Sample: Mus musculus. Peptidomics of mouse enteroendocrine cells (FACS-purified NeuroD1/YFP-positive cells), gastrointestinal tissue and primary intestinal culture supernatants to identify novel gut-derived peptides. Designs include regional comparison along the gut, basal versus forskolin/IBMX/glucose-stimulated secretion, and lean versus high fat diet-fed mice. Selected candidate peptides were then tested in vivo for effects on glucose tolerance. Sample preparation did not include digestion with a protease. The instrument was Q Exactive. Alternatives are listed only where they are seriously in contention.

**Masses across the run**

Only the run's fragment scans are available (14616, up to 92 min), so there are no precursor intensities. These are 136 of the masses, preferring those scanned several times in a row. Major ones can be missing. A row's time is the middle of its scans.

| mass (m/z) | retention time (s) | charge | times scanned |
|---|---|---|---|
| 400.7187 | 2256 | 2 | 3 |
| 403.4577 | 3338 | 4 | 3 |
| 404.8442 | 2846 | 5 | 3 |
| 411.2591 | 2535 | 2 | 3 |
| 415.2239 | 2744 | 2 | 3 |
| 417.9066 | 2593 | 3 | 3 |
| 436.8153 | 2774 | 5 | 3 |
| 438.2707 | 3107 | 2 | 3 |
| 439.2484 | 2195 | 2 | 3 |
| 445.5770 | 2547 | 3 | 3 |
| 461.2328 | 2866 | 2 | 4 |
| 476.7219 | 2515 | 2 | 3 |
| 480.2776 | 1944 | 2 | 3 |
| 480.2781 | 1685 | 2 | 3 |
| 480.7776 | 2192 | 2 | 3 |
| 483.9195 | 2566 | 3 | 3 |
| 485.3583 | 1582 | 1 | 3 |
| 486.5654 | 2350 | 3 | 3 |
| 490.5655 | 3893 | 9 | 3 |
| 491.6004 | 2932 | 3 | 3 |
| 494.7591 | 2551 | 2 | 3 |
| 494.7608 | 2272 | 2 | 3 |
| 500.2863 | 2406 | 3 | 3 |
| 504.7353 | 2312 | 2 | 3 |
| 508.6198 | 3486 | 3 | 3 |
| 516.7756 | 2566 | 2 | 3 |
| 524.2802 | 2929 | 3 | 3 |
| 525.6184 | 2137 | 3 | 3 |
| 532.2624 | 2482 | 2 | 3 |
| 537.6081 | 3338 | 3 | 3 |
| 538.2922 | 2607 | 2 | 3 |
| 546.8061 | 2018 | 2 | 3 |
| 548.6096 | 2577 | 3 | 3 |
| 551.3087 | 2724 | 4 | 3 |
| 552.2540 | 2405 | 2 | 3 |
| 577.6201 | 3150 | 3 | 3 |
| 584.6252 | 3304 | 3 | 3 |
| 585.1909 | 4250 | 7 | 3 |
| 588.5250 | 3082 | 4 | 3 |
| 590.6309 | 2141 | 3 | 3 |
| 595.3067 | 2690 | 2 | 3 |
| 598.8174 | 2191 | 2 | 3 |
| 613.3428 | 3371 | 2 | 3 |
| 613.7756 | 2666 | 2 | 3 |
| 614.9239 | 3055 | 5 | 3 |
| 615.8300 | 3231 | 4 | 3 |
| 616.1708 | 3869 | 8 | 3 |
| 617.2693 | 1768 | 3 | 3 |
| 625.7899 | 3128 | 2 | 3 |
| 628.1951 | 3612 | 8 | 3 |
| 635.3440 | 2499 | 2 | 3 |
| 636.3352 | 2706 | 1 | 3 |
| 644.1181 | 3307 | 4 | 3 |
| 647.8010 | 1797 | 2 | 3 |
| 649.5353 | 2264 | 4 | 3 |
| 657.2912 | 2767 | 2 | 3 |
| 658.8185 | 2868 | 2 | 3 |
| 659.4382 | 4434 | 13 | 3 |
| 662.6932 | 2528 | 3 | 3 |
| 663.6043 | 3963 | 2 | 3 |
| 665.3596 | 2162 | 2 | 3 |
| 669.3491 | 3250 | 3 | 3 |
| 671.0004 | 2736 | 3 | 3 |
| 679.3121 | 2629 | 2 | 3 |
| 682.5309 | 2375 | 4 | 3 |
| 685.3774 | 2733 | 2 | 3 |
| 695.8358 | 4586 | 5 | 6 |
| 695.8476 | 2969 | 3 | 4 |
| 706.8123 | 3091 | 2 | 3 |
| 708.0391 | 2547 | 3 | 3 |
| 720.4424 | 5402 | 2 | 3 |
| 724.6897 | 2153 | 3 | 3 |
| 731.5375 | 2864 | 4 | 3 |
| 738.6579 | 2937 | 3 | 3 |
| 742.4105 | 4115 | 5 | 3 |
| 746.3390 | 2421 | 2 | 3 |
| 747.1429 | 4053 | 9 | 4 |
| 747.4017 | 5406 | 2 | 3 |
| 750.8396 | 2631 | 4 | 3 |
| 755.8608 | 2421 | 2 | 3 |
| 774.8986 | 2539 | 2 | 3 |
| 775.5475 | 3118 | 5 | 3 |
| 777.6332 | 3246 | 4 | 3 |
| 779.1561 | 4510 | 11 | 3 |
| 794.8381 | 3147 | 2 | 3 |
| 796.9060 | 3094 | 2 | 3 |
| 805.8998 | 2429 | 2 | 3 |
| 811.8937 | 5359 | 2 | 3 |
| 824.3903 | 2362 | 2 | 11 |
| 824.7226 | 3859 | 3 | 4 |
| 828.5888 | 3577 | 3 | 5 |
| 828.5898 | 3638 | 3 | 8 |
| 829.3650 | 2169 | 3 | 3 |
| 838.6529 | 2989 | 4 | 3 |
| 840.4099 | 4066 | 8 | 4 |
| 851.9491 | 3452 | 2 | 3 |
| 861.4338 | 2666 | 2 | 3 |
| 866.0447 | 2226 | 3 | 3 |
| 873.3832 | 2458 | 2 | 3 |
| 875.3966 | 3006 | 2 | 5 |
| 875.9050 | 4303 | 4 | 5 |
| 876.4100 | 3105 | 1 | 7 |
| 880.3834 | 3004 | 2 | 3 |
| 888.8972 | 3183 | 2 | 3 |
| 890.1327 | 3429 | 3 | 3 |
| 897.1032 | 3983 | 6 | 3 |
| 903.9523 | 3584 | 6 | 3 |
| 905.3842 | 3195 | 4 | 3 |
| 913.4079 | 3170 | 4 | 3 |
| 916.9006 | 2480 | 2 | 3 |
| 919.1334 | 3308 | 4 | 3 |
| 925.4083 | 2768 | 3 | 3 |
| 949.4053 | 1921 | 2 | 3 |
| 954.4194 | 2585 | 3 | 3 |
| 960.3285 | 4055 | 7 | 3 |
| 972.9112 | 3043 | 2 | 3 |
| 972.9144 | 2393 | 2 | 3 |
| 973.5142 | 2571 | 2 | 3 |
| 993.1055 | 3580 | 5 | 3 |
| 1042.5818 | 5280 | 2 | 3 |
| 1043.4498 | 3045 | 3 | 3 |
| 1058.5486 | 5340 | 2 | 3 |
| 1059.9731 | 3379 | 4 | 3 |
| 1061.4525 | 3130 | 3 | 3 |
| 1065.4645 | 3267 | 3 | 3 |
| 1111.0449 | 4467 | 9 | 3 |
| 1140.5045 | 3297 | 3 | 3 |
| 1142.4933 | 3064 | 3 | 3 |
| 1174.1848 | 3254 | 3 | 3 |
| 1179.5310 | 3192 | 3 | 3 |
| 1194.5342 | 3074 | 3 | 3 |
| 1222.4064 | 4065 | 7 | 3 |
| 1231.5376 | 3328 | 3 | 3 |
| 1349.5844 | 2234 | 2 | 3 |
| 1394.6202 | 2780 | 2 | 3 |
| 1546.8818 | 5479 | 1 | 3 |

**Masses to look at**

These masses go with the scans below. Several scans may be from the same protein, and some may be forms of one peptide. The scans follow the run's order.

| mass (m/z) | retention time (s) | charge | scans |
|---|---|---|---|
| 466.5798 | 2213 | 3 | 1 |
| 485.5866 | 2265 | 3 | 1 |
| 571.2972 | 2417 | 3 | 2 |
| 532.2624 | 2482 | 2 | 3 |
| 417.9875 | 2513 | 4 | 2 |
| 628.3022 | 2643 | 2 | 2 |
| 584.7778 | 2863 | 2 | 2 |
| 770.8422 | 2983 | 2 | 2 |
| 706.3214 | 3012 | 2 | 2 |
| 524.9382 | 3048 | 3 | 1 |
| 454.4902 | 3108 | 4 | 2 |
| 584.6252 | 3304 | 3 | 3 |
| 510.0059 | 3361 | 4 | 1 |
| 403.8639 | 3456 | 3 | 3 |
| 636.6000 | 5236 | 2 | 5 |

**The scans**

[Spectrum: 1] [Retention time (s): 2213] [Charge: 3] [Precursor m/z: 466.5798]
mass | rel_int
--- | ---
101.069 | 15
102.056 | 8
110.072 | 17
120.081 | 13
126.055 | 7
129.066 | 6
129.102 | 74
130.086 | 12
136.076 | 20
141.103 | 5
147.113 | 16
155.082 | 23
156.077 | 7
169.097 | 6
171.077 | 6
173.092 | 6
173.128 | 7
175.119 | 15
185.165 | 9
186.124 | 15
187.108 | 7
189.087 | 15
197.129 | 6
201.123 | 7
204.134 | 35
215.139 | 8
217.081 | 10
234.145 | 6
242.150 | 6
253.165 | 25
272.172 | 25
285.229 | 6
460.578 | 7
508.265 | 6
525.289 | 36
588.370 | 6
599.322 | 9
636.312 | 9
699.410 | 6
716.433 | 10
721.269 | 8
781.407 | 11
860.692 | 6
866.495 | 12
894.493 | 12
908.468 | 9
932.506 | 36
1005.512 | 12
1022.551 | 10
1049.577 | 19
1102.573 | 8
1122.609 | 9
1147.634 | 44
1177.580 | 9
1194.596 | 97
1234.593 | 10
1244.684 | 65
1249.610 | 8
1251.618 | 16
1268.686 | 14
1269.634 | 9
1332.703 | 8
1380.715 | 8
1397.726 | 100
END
What it could be:
- RRPDQQLQGDGK - high, 99%
Labelled peaks:
- 1397.73: parent
- 1194.60: b10
- 129.10: y1-H2O
- 525.29: b4
- 204.13: y2
- 147.11: y1
- 1251.62: b11
- 186.12: y2-H2O
- 894.49: b7
- 130.09: y1-NH3
- 866.50: a7
- 781.41: b6
- 1234.59: b11-NH3
- 1022.55: b8
- 1177.58: b10-NH3
- 187.11: y2-NH3
- 460.58: parent-H2O+++
- 508.27: b4-NH3

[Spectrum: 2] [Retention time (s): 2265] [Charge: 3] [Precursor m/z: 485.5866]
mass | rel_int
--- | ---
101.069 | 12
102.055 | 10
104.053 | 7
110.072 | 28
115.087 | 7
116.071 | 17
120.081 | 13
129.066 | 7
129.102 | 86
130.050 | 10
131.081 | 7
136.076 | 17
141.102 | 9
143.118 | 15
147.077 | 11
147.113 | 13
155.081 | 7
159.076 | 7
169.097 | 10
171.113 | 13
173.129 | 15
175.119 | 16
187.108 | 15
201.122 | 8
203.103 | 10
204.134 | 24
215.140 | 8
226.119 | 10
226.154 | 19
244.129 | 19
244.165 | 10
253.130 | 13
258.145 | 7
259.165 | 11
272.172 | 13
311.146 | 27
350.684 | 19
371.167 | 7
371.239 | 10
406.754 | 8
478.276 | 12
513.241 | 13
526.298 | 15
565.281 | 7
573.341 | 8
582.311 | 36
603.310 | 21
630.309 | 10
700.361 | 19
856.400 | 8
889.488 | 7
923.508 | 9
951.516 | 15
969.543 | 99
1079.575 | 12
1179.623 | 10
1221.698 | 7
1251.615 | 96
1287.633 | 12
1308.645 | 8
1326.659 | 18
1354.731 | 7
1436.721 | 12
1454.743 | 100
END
Compared with scan 1, this peptide measures about 57.02 Da heavier. Recurring here: that scan's y1 and y2. Shifted by that mass: scan 1's b4 to 582.31 (b5 here), b7 to 951.52 (b8 here), b8 to 1079.58 (b9 here), b10 to 1251.62 (b11 here), b11 to 1308.65 (b12 here).
What it could be:
- GRRPDQQLQGDGK - fairly high, 90%
Labelled peaks:
- 1454.74: parent
- 1251.62: b11
- 129.10: y1-H2O
- 582.31: b5
- 204.13: y2
- 951.52: b8
- 187.11: y2-NH3
- 147.11: y1
- 1079.58: b9
- 1308.65: b12
- 565.28: b5-NH3

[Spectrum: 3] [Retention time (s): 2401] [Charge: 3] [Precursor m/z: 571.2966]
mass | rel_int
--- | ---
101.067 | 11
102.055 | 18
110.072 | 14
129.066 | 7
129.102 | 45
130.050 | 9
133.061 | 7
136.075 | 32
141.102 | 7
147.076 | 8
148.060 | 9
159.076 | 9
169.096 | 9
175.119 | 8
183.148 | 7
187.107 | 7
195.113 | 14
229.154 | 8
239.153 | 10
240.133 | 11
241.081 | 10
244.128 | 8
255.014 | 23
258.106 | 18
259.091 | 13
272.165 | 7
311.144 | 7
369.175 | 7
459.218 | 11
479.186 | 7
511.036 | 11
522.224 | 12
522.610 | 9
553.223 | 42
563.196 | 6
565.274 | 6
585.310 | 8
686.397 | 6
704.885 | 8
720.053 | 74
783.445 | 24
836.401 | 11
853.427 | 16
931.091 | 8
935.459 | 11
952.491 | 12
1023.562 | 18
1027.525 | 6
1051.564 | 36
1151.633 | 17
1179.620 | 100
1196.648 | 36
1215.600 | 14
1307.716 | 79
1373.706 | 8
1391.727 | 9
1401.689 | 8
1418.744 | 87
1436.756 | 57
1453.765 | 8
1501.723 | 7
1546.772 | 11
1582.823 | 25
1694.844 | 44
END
What it could be:
- GGARPREEVVQKEQE - high, 99%
Labelled peaks:
- 1179.62: b11
- 1418.74: b13-H2O
- 1307.72: b12
- 1436.76: b13
- 1051.56: b10
- 102.06: imm. E
- 258.11: y2-H2O
- 1023.56: a10
- 1151.63: a11
- 853.43: b8
- 259.09: y2-NH3
- 952.49: b9
- 836.40: b8-NH3
- 935.46: b9-NH3
- 130.05: y1-H2O
- 148.06: y1

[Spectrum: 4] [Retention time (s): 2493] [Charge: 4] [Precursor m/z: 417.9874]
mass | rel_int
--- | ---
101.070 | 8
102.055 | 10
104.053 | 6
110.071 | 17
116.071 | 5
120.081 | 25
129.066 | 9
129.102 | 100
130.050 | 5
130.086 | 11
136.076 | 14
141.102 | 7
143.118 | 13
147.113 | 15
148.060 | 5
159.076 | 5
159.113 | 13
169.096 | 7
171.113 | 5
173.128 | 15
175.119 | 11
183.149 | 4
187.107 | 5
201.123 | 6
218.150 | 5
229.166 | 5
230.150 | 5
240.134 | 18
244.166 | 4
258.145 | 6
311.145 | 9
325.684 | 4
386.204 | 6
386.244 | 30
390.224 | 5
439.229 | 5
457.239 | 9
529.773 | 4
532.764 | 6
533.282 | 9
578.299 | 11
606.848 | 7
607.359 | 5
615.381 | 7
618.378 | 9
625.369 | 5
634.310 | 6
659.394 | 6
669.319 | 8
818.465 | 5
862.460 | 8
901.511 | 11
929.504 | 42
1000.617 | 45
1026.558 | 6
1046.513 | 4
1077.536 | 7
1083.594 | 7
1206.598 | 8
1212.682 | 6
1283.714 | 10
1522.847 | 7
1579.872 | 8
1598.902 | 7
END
What it could be:
- AGEKAPDTKEKKPAAK - high, 99%
Labelled peaks:
- 129.10: y1-H2O
- 1000.62: y9
- 386.24: y4
- 240.13: int(PAA)
- 147.11: y1
- 578.30: b11++
- 130.09: y1-NH3
- 1283.71: b12
- 102.06: imm. E
- 457.24: b5
- 129.07: b2
- 1579.87: y15-H2O
- 669.32: b7
- 101.07: a2
- 606.85: y11++
- 1522.85: b15
- 201.12: y2-NH3
- 1212.68: y11
- 386.20: b4
- 439.23: b5-H2O
- 218.15: y2

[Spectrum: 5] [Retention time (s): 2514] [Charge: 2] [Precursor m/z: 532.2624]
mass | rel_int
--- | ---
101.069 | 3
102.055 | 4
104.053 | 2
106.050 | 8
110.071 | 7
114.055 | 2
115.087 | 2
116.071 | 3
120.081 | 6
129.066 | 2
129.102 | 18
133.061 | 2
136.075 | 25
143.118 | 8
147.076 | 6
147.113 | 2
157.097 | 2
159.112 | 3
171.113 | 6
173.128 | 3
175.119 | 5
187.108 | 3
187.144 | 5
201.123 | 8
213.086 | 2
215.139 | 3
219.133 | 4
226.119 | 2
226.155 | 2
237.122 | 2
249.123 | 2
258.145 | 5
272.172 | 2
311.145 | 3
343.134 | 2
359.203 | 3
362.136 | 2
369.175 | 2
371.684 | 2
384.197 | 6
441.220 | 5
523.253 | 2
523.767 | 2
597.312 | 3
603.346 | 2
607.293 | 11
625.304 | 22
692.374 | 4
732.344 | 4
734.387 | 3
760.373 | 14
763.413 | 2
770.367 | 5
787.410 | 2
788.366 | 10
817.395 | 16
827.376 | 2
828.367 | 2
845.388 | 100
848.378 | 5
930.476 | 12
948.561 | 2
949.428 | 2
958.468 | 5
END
What it could be:
- (+42.01)-ANRGPSYGLS - high, 99%
Labelled peaks:
- 845.39: b8
- 136.08: imm. Y
- 625.30: b6
- 817.40: a8
- 760.37: a7
- 930.48: a9
- 607.29: b6-H2O
- 788.37: b7
- 143.12: int(GL-CO)
- 201.12: y2-H2O
- 106.05: y1
- 171.11: int(GL)
- 384.20: b3
- 441.22: b4
- 958.47: b9
- 258.15: y3-H2O
- 219.13: y2
- 597.31: a6
- 523.25: parent-H2O++
- 114.06: b1
- 827.38: b8-H2O
- 828.37: b8-NH3

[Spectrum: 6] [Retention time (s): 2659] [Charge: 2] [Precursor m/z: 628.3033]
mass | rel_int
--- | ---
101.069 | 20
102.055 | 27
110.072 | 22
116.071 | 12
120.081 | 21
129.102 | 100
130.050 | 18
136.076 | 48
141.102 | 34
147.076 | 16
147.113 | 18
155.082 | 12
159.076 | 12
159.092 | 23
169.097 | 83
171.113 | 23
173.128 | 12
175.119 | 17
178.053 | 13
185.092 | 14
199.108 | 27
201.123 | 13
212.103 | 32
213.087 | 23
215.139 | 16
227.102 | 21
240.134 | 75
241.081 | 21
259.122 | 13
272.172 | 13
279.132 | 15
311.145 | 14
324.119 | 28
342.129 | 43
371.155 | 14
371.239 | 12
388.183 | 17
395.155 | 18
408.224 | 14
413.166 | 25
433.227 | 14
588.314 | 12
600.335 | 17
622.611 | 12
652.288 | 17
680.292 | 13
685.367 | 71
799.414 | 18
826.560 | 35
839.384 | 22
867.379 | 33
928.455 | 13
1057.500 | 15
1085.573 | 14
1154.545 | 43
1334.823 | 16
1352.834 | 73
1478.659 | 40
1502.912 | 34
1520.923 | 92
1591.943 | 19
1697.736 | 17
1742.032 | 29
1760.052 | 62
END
What it could be:
- TPEENPPSWAK - high, 99%
Labelled peaks:
- 129.10: y1-H2O
- 685.37: y6
- 1154.55: y10
- 199.11: b2
- 102.06: imm. E
- 159.09: imm. W
- 171.11: a2
- 799.41: y7
- 147.11: y1
- 1057.50: y9
- 201.12: y2-NH3
- 928.46: y8
- 588.31: y5

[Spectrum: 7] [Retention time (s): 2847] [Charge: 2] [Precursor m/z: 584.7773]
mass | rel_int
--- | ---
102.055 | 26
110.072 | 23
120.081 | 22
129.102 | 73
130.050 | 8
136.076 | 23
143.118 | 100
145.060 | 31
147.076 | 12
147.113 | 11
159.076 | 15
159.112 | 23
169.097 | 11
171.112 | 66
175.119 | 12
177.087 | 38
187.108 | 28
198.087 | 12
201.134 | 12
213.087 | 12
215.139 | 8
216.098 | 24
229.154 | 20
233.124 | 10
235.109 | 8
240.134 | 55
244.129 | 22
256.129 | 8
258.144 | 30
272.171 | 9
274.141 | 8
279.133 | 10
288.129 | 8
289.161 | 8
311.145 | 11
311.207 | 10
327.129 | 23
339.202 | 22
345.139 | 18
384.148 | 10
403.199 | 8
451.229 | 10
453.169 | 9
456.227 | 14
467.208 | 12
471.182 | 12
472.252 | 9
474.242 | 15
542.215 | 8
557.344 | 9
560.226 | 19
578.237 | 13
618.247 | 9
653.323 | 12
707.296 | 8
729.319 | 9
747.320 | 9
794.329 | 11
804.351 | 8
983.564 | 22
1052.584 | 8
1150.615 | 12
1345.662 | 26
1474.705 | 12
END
What it could be:
- AVSVSFGGTEGSA - fairly high, 90%
Labelled peaks:
- 143.12: a2
- 171.11: b2
- 240.13: b3-H2O
- 177.09: y2
- 258.14: b3
- 102.06: imm. E
- 216.10: y3-H2O
- 120.08: imm. F
- 339.20: b4-H2O
- 560.23: y7-H2O
- 345.14: y4-H2O
- 159.08: y2-H2O
- 578.24: y7
- 794.33: y9-H2O
- 707.30: y8-H2O
- 274.14: int(SVS)
- 256.13: int(SVS-H2O)

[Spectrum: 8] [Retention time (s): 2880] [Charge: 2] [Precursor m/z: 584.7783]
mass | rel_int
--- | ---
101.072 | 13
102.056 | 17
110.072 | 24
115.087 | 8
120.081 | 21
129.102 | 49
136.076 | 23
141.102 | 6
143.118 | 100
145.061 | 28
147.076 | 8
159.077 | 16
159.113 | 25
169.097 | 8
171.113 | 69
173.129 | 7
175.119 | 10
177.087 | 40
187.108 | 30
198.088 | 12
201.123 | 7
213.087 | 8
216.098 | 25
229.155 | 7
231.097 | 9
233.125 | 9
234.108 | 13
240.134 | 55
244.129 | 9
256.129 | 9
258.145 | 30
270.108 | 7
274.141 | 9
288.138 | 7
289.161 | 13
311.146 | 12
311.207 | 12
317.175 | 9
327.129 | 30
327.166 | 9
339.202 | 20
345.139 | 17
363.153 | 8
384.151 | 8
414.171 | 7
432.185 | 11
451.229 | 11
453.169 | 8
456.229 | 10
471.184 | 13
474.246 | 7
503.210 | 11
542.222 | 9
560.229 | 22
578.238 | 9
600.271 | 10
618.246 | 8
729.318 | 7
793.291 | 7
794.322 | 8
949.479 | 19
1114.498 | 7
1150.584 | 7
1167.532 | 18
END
Same precursor as scan 7. Recurring here: that scan's b2, b3, y2 and y7.
What it could be:
- AVSVSFGGTEGSA - high, 99%
Labelled peaks:
- 143.12: a2
- 171.11: b2
- 240.13: b3-H2O
- 177.09: y2
- 187.11: int(VS)
- 258.15: b3
- 145.06: int(GS)
- 159.11: int(VS-CO)
- 216.10: y3-H2O
- 560.23: y7-H2O
- 120.08: imm. F
- 339.20: b4-H2O
- 102.06: imm. E
- 345.14: y4-H2O
- 159.08: y2-H2O
- 234.11: y3
- 503.21: y6-H2O
- 578.24: y7
- 256.13: int(SVS-H2O)
- 231.10: int(TE)
- 274.14: int(SVS)
- 363.15: y4
- 213.09: int(TE-H2O)
- 169.10: int(VS-H2O)

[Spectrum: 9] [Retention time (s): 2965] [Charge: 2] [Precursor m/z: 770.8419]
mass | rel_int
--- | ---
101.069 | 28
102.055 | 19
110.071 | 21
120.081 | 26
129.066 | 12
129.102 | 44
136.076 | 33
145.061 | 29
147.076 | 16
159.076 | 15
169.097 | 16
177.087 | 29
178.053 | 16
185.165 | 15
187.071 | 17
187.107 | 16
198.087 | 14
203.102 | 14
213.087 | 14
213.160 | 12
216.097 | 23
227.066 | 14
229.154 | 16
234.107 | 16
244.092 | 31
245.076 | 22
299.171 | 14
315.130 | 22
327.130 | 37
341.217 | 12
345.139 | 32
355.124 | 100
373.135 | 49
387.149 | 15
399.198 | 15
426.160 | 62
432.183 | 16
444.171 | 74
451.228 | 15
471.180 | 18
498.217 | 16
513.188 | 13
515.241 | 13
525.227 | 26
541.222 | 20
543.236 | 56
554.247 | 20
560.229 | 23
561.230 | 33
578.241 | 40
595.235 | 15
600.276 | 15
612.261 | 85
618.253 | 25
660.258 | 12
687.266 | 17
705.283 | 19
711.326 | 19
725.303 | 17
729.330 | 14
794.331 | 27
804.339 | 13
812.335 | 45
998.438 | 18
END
Relative to scan 8, the neutral mass is about 372.13 Da heavier. Shared peaks include that scan's y2, y3 and y7. Shifted by that mass: that scan's b2 to 543.24 (b5 here).
What it could be:
- EDQAVSVSFGGTEGSA - high, 99%
Labelled peaks:
- 355.12: b3-H2O
- 612.26: b6-H2O
- 444.17: b4
- 426.16: b4-H2O
- 543.24: b5
- 373.14: b3
- 812.34: y9
- 578.24: y7
- 345.14: a3
- 244.09: int(DQ)
- 177.09: y2
- 145.06: int(GS)
- 101.07: imm. Q
- 794.33: y9-H2O
- 120.08: imm. F
- 525.23: b5-H2O
- 216.10: y3-H2O
- 560.23: y7-H2O
- 315.13: int(DQA)
- 245.08: b2
- 102.06: a1
- 711.33: b7-H2O
- 998.44: y11
- 187.07: int(EG)
- 725.30: y8
- 234.11: y3
- 169.10: int(VS-H2O)
- 187.11: int(VS)
- 159.08: y2-H2O
- 227.07: b2-H2O
- 299.17: int(QAV)
- 729.33: b7
- 515.24: a5

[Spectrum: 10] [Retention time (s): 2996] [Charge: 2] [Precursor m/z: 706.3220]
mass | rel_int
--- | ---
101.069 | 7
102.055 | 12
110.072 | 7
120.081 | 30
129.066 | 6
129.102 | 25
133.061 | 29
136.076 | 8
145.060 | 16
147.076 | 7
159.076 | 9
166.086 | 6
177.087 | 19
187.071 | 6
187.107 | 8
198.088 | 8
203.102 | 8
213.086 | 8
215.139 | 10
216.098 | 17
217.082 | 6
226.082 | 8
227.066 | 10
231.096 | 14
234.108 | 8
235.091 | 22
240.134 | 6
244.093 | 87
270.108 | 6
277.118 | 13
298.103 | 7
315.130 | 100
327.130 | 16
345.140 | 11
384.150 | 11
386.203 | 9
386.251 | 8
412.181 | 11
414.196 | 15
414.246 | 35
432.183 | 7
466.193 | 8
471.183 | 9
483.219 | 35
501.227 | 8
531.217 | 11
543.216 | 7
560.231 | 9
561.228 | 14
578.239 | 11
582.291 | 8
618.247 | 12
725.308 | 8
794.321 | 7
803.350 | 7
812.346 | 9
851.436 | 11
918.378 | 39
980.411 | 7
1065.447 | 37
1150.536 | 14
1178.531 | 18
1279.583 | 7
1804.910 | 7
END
Compared with scan 9, the neutral mass is about 129.04 Da lighter. Shared peaks include that scan's y2, y3, y7, y8 and y9. Moved by the same mass: scan 9's b3 to 244.09 (b2 here), b4 to 315.13 (b3 here), b5 to 414.20 (b4 here).
What it could be:
- DQAVSVSFGGTEGSA - high, 99%
Labelled peaks:
- 315.13: b3
- 244.09: b2
- 483.22: b5-H2O
- 120.08: imm. F
- 177.09: y2
- 1178.53: b12
- 216.10: a2
- 145.06: int(GS)
- 414.20: b4
- 231.10: int(TE)
- 1150.54: y13-H2O
- 102.06: imm. E
- 345.14: y4-H2O
- 578.24: y7
- 227.07: b2-NH3
- 560.23: y7-H2O
- 386.20: a4
- 159.08: y2-H2O
- 812.35: y9
- 501.23: b5
- 234.11: y3
- 725.31: y8
- 582.29: b6-H2O
- 213.09: int(TE-H2O)
- 187.11: int(VS)
- 226.08: b2-H2O
- 203.10: int(TE-CO)
- 1279.58: y14-NH3
- 298.10: b3-NH3
- 187.07: int(EG)

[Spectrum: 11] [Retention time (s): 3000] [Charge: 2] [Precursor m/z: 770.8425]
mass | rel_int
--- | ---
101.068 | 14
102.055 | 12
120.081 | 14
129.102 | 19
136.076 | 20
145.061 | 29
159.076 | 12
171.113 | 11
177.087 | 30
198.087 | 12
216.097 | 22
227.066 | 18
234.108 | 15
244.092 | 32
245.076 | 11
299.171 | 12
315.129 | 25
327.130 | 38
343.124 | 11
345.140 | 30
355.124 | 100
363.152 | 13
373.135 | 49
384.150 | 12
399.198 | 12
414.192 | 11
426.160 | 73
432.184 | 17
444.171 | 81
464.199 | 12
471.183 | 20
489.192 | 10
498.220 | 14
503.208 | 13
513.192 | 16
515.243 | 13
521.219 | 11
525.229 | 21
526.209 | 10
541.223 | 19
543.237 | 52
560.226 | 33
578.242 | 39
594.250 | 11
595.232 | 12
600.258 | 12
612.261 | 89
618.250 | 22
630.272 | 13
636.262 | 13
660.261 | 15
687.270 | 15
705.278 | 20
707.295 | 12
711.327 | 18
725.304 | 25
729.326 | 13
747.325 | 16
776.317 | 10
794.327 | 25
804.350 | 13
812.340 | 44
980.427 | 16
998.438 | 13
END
Same precursor as scan 9. The peaks in common include scan 9's b4, b5, y2, y3, y7, y8, y9 and y11.
What it could be:
- EDQAVSVSFGGTEGSA - high, 99%
Labelled peaks:
- 355.12: b3-H2O
- 612.26: b6-H2O
- 444.17: b4
- 426.16: b4-H2O
- 543.24: b5
- 373.14: b3
- 812.34: y9
- 578.24: y7
- 560.23: y7-H2O
- 244.09: int(DQ)
- 345.14: a3
- 177.09: y2
- 145.06: int(GS)
- 794.33: y9-H2O
- 315.13: int(DQA)
- 725.30: y8
- 216.10: y3-H2O
- 525.23: b5-H2O
- 711.33: b7-H2O
- 227.07: b2-H2O
- 980.43: y11-H2O
- 234.11: y3
- 120.08: imm. F
- 998.44: y11
- 630.27: b6
- 515.24: a5
- 363.15: y4
- 503.21: y6-H2O
- 707.30: y8-H2O
- 102.06: a1
- 159.08: y2-H2O
- 464.20: y5
- 299.17: int(QAV)
- 171.11: int(AV)
- 245.08: b2
- 521.22: y6
- 526.21: b5-NH3

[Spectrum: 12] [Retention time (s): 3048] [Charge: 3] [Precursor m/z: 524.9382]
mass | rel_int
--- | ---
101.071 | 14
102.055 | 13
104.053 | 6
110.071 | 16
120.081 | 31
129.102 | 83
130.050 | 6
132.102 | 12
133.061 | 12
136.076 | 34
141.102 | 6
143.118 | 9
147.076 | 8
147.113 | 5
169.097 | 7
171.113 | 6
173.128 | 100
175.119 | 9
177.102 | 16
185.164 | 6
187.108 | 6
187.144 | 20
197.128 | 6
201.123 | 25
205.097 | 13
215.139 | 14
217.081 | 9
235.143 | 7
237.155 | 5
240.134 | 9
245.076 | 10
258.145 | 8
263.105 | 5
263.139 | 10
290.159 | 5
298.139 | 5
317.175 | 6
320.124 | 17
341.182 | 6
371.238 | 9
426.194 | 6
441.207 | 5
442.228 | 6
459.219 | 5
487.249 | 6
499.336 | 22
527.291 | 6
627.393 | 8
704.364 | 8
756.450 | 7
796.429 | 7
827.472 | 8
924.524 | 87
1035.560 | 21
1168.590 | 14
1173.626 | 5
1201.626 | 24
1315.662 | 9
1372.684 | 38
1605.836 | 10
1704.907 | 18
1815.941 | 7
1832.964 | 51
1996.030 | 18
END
What it could be:
- SLGFDEPAEQPVRK - high, 99%
Labelled peaks:
- 173.13: a2
- 924.52: y8
- 129.10: y1-H2O
- 1372.68: y12
- 120.08: imm. F
- 201.12: b2
- 499.34: y4
- 1035.56: y9-H2O
- 320.12: int(GFD)
- 177.10: int(GF-CO)
- 1168.59: y10
- 101.07: imm. Q
- 205.10: int(GF)
- 102.06: imm. E
- 245.08: int(DE)
- 240.13: b3-H2O
- 1315.66: y11
- 143.12: int(LG-CO)
- 217.08: int(DE-CO)
- 627.39: y5
- 258.15: b3
- 827.47: y7
- 169.10: int(PA)
- 197.13: int(PV)
- 171.11: int(LG)
- 141.10: int(PA-CO)
- 527.29: y9++
- 298.14: int(EPA)
- 147.11: y1
- 263.11: int(FD)

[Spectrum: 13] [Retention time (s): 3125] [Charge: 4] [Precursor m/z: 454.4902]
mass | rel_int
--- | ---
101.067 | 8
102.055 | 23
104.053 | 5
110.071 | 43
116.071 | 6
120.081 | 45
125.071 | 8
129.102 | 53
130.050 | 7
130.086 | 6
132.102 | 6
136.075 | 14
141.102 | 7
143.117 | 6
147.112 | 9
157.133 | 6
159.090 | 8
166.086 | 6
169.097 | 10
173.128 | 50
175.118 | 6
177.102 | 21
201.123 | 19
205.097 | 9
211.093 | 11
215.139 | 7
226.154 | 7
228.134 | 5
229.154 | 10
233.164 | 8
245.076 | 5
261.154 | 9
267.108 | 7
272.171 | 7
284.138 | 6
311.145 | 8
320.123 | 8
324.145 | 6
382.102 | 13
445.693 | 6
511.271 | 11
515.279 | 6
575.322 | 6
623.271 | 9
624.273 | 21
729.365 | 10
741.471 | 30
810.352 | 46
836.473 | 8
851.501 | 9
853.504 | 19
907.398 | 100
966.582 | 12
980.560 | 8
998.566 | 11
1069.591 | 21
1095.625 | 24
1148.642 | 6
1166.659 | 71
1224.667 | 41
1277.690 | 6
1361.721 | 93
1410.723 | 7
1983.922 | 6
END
Compared with scan 12, this peptide measures about 242.14 Da heavier. The peaks in common include scan 12's b2 and y1. Moved by the same mass: scan 12's y4 to 741.47 (y6 here), y8 to 1166.66 (y10 here), y10 to 1410.72 (y12 here).
What it could be:
- SLGFDEPAEQPVRKNK - high, 99%
Labelled peaks:
- 1166.66: y10
- 129.10: y1-H2O
- 173.13: a2
- 120.08: imm. F
- 741.47: y6
- 102.06: imm. E
- 201.12: b2
- 998.57: y8
- 147.11: y1
- 261.15: y2
- 980.56: y8-H2O
- 320.12: int(GFD)
- 1410.72: y12
- 1148.64: y10-H2O
- 1277.69: y11-H2O
- 575.32: y10-NH3++
- 130.09: y1-NH3

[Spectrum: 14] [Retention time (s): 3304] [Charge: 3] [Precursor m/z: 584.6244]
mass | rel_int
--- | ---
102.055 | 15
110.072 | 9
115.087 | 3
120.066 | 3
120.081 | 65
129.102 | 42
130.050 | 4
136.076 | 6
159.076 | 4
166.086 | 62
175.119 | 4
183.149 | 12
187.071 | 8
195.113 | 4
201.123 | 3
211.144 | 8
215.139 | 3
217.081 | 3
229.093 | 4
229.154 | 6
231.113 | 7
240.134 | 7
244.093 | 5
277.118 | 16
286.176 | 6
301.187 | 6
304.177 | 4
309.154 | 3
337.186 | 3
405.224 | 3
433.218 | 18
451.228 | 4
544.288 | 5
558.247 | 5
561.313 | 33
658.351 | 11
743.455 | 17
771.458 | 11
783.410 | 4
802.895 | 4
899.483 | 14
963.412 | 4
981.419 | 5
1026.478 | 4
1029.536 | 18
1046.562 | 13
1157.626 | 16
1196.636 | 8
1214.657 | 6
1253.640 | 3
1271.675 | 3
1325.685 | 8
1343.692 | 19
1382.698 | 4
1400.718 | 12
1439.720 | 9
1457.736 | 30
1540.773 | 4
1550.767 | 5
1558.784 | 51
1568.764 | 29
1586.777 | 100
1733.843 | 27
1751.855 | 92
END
What it could be:
- RFEKPLEEKGEGGEF - high, 99%
Labelled peaks:
- 1586.78: b14
- 1751.86: parent
- 120.08: imm. F
- 166.09: y1
- 1558.78: a14
- 561.31: b4
- 1457.74: b13
- 1568.76: b14-H2O
- 1343.69: b11
- 433.22: b3
- 1029.54: b8
- 277.12: y2-H2O
- 1157.63: b9
- 102.06: imm. E
- 1400.72: b12
- 183.15: int(PL-CO)
- 1439.72: b13-H2O
- 211.14: int(PL)
- 187.07: int(GE)
- 1325.69: b11-H2O
- 1196.64: b10-H2O
- 1214.66: b10
- 244.09: int(GEG)
- 544.29: b4-NH3
- 981.42: y9
- 159.08: int(GE-CO)
- 1382.70: b12-H2O
- 304.18: b2
- 963.41: y9-H2O
- 405.22: a3

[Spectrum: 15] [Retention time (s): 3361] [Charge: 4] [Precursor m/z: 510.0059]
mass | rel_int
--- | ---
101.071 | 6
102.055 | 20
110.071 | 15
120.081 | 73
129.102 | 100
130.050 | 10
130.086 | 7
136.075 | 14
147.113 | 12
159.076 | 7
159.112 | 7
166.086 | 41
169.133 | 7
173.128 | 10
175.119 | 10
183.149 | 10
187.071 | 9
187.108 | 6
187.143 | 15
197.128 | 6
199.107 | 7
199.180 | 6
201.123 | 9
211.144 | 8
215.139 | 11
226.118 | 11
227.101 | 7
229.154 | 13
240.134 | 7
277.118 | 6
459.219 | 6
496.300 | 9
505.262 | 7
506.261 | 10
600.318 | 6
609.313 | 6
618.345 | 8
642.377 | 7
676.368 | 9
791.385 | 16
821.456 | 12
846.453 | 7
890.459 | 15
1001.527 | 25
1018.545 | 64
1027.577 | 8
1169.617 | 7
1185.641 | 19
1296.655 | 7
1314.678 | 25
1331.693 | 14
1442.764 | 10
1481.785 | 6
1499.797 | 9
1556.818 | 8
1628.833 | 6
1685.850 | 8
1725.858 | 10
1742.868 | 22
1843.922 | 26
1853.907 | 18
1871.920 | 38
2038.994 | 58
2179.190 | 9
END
Against scan 14, the neutral mass is about 285.14 Da heavier. The peaks in common include that scan's y1. Shifted by that mass: scan 14's b4 to 846.45 (b6 here), b8 to 1314.68 (b10 here), b9 to 1442.76 (b11 here), b10 to 1499.80 (b12 here), b11 to 1628.83 (b13 here).
What it could be:
- ERRFEKPLEEKGEGGEF - high, 99%
Labelled peaks:
- 120.08: imm. F
- 166.09: y1
- 1871.92: b16
- 1843.92: a16
- 1314.68: b10
- 1742.87: b15
- 102.06: a1
- 1185.64: b9
- 1853.91: b16-H2O
- 1442.76: b11
- 1725.86: b15-NH3
- 1499.80: b12
- 1685.85: b14
- 846.45: b6
- 1296.66: b10-H2O
- 1481.79: b12-H2O
- 1628.83: b13
- 277.12: y2-H2O

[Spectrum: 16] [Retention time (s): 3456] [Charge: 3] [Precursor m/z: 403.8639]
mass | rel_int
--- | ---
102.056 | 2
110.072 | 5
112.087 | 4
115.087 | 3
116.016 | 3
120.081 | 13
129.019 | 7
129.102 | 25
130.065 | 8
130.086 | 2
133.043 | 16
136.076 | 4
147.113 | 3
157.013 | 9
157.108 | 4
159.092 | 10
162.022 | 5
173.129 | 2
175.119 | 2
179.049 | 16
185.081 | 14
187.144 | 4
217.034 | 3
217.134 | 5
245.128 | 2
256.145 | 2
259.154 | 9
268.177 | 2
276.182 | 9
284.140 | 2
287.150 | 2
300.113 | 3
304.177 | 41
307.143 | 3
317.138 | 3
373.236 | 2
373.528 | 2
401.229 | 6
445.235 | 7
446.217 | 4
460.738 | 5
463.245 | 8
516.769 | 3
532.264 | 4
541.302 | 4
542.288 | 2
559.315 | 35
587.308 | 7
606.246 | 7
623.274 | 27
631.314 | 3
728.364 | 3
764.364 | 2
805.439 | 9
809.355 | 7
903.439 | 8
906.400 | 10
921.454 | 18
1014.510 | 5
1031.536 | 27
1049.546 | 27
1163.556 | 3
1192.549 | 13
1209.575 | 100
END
What it could be:
- RFPWC(+57.02)RKC(+57.02) - high, 99%
Labelled peaks:
- 1209.58: parent
- 304.18: b2
- 559.32: a4
- 623.27: y4
- 1031.54: b7
- 133.04: imm. C(cam)
- 179.05: y1
- 120.08: imm. F
- 906.40: y6
- 159.09: imm. W
- 276.18: a2
- 903.44: b6
- 463.25: y3
- 809.36: y5
- 445.24: y3-H2O
- 606.25: y4-NH3
- 587.31: b4
- 401.23: b3
- 1014.51: b7-NH3
- 446.22: y3-NH3
- 112.09: imm. R-NH3
- 728.36: int(PWC(+57.02)RK)
- 307.14: y2
- 631.31: int(WC(+57.02)RK)
- 373.24: a3
- 287.15: b2-NH3

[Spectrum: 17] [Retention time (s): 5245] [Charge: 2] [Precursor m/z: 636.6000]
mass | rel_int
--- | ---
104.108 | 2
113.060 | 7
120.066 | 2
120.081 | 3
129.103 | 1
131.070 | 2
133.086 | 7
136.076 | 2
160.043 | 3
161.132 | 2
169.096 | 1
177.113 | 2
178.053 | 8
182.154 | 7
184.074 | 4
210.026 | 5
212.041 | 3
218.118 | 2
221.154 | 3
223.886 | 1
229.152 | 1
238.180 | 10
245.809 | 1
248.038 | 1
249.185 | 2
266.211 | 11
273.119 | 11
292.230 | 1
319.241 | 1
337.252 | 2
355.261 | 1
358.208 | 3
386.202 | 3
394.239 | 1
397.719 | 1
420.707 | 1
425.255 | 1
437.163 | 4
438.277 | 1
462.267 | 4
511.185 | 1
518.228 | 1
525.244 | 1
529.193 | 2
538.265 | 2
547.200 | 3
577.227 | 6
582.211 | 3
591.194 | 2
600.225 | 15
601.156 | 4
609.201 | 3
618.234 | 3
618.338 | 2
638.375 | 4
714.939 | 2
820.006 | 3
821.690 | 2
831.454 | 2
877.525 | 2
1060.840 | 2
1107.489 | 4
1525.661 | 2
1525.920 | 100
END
What it could be: unidentified

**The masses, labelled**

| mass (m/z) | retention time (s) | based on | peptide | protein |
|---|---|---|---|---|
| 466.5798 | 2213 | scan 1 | RRPDQQLQGDGK | Serbp1 |
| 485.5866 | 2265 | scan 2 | GRRPDQQLQGDGK | Serbp1 |
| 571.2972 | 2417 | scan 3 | GGARPREEVVQKEQE | Eif4h |
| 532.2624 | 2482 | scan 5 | (+42.01)-ANRGPSYGLS | Tagln2 (or a close relative) |
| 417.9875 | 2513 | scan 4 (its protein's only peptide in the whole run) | AGEKAPDTKEKKPAAK | Rpl6 (rests on one peptide) |
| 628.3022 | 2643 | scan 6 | TPEENPPSWAK | Jpt1 |
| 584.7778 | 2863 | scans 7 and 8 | AVSVSFGGTEGSA | Defa29 |
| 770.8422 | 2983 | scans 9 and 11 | EDQAVSVSFGGTEGSA | Defa29 |
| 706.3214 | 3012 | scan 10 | DQAVSVSFGGTEGSA | Defa29 |
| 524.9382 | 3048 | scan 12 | SLGFDEPAEQPVRK | Jpt1 |
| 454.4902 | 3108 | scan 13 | SLGFDEPAEQPVRKNK | Jpt1 |
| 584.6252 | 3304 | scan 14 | RFEKPLEEKGEGGEF | Serbp1 |
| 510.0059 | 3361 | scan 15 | ERRFEKPLEEKGEGGEF | Serbp1 |
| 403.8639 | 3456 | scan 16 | RFPWC(+57.02)RKC(+57.02) | Defa29 |
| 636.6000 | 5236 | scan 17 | not assigned | - |

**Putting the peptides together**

- Scans 1, 2, 14 and 15: 4 peptides of SERPINE1 mRNA-binding protein 1 (Serbp1, Q9CY58). These scans cover residues 110-122 and 135-151 of its 407 residues.
- Scans 6, 12 and 13: 3 peptides of Jupiter microtubule associated homolog 1 (Jpt1, P97825). These scans cover residues 31-46 and 54-64 of its 154 residues.
- Scans 7, 8, 9, 10, 11 and 16: 4 peptides of Alpha-defensin 29 (Defa29, P17533). These scans cover residues 38-53 and 61-68 of its 116 residues.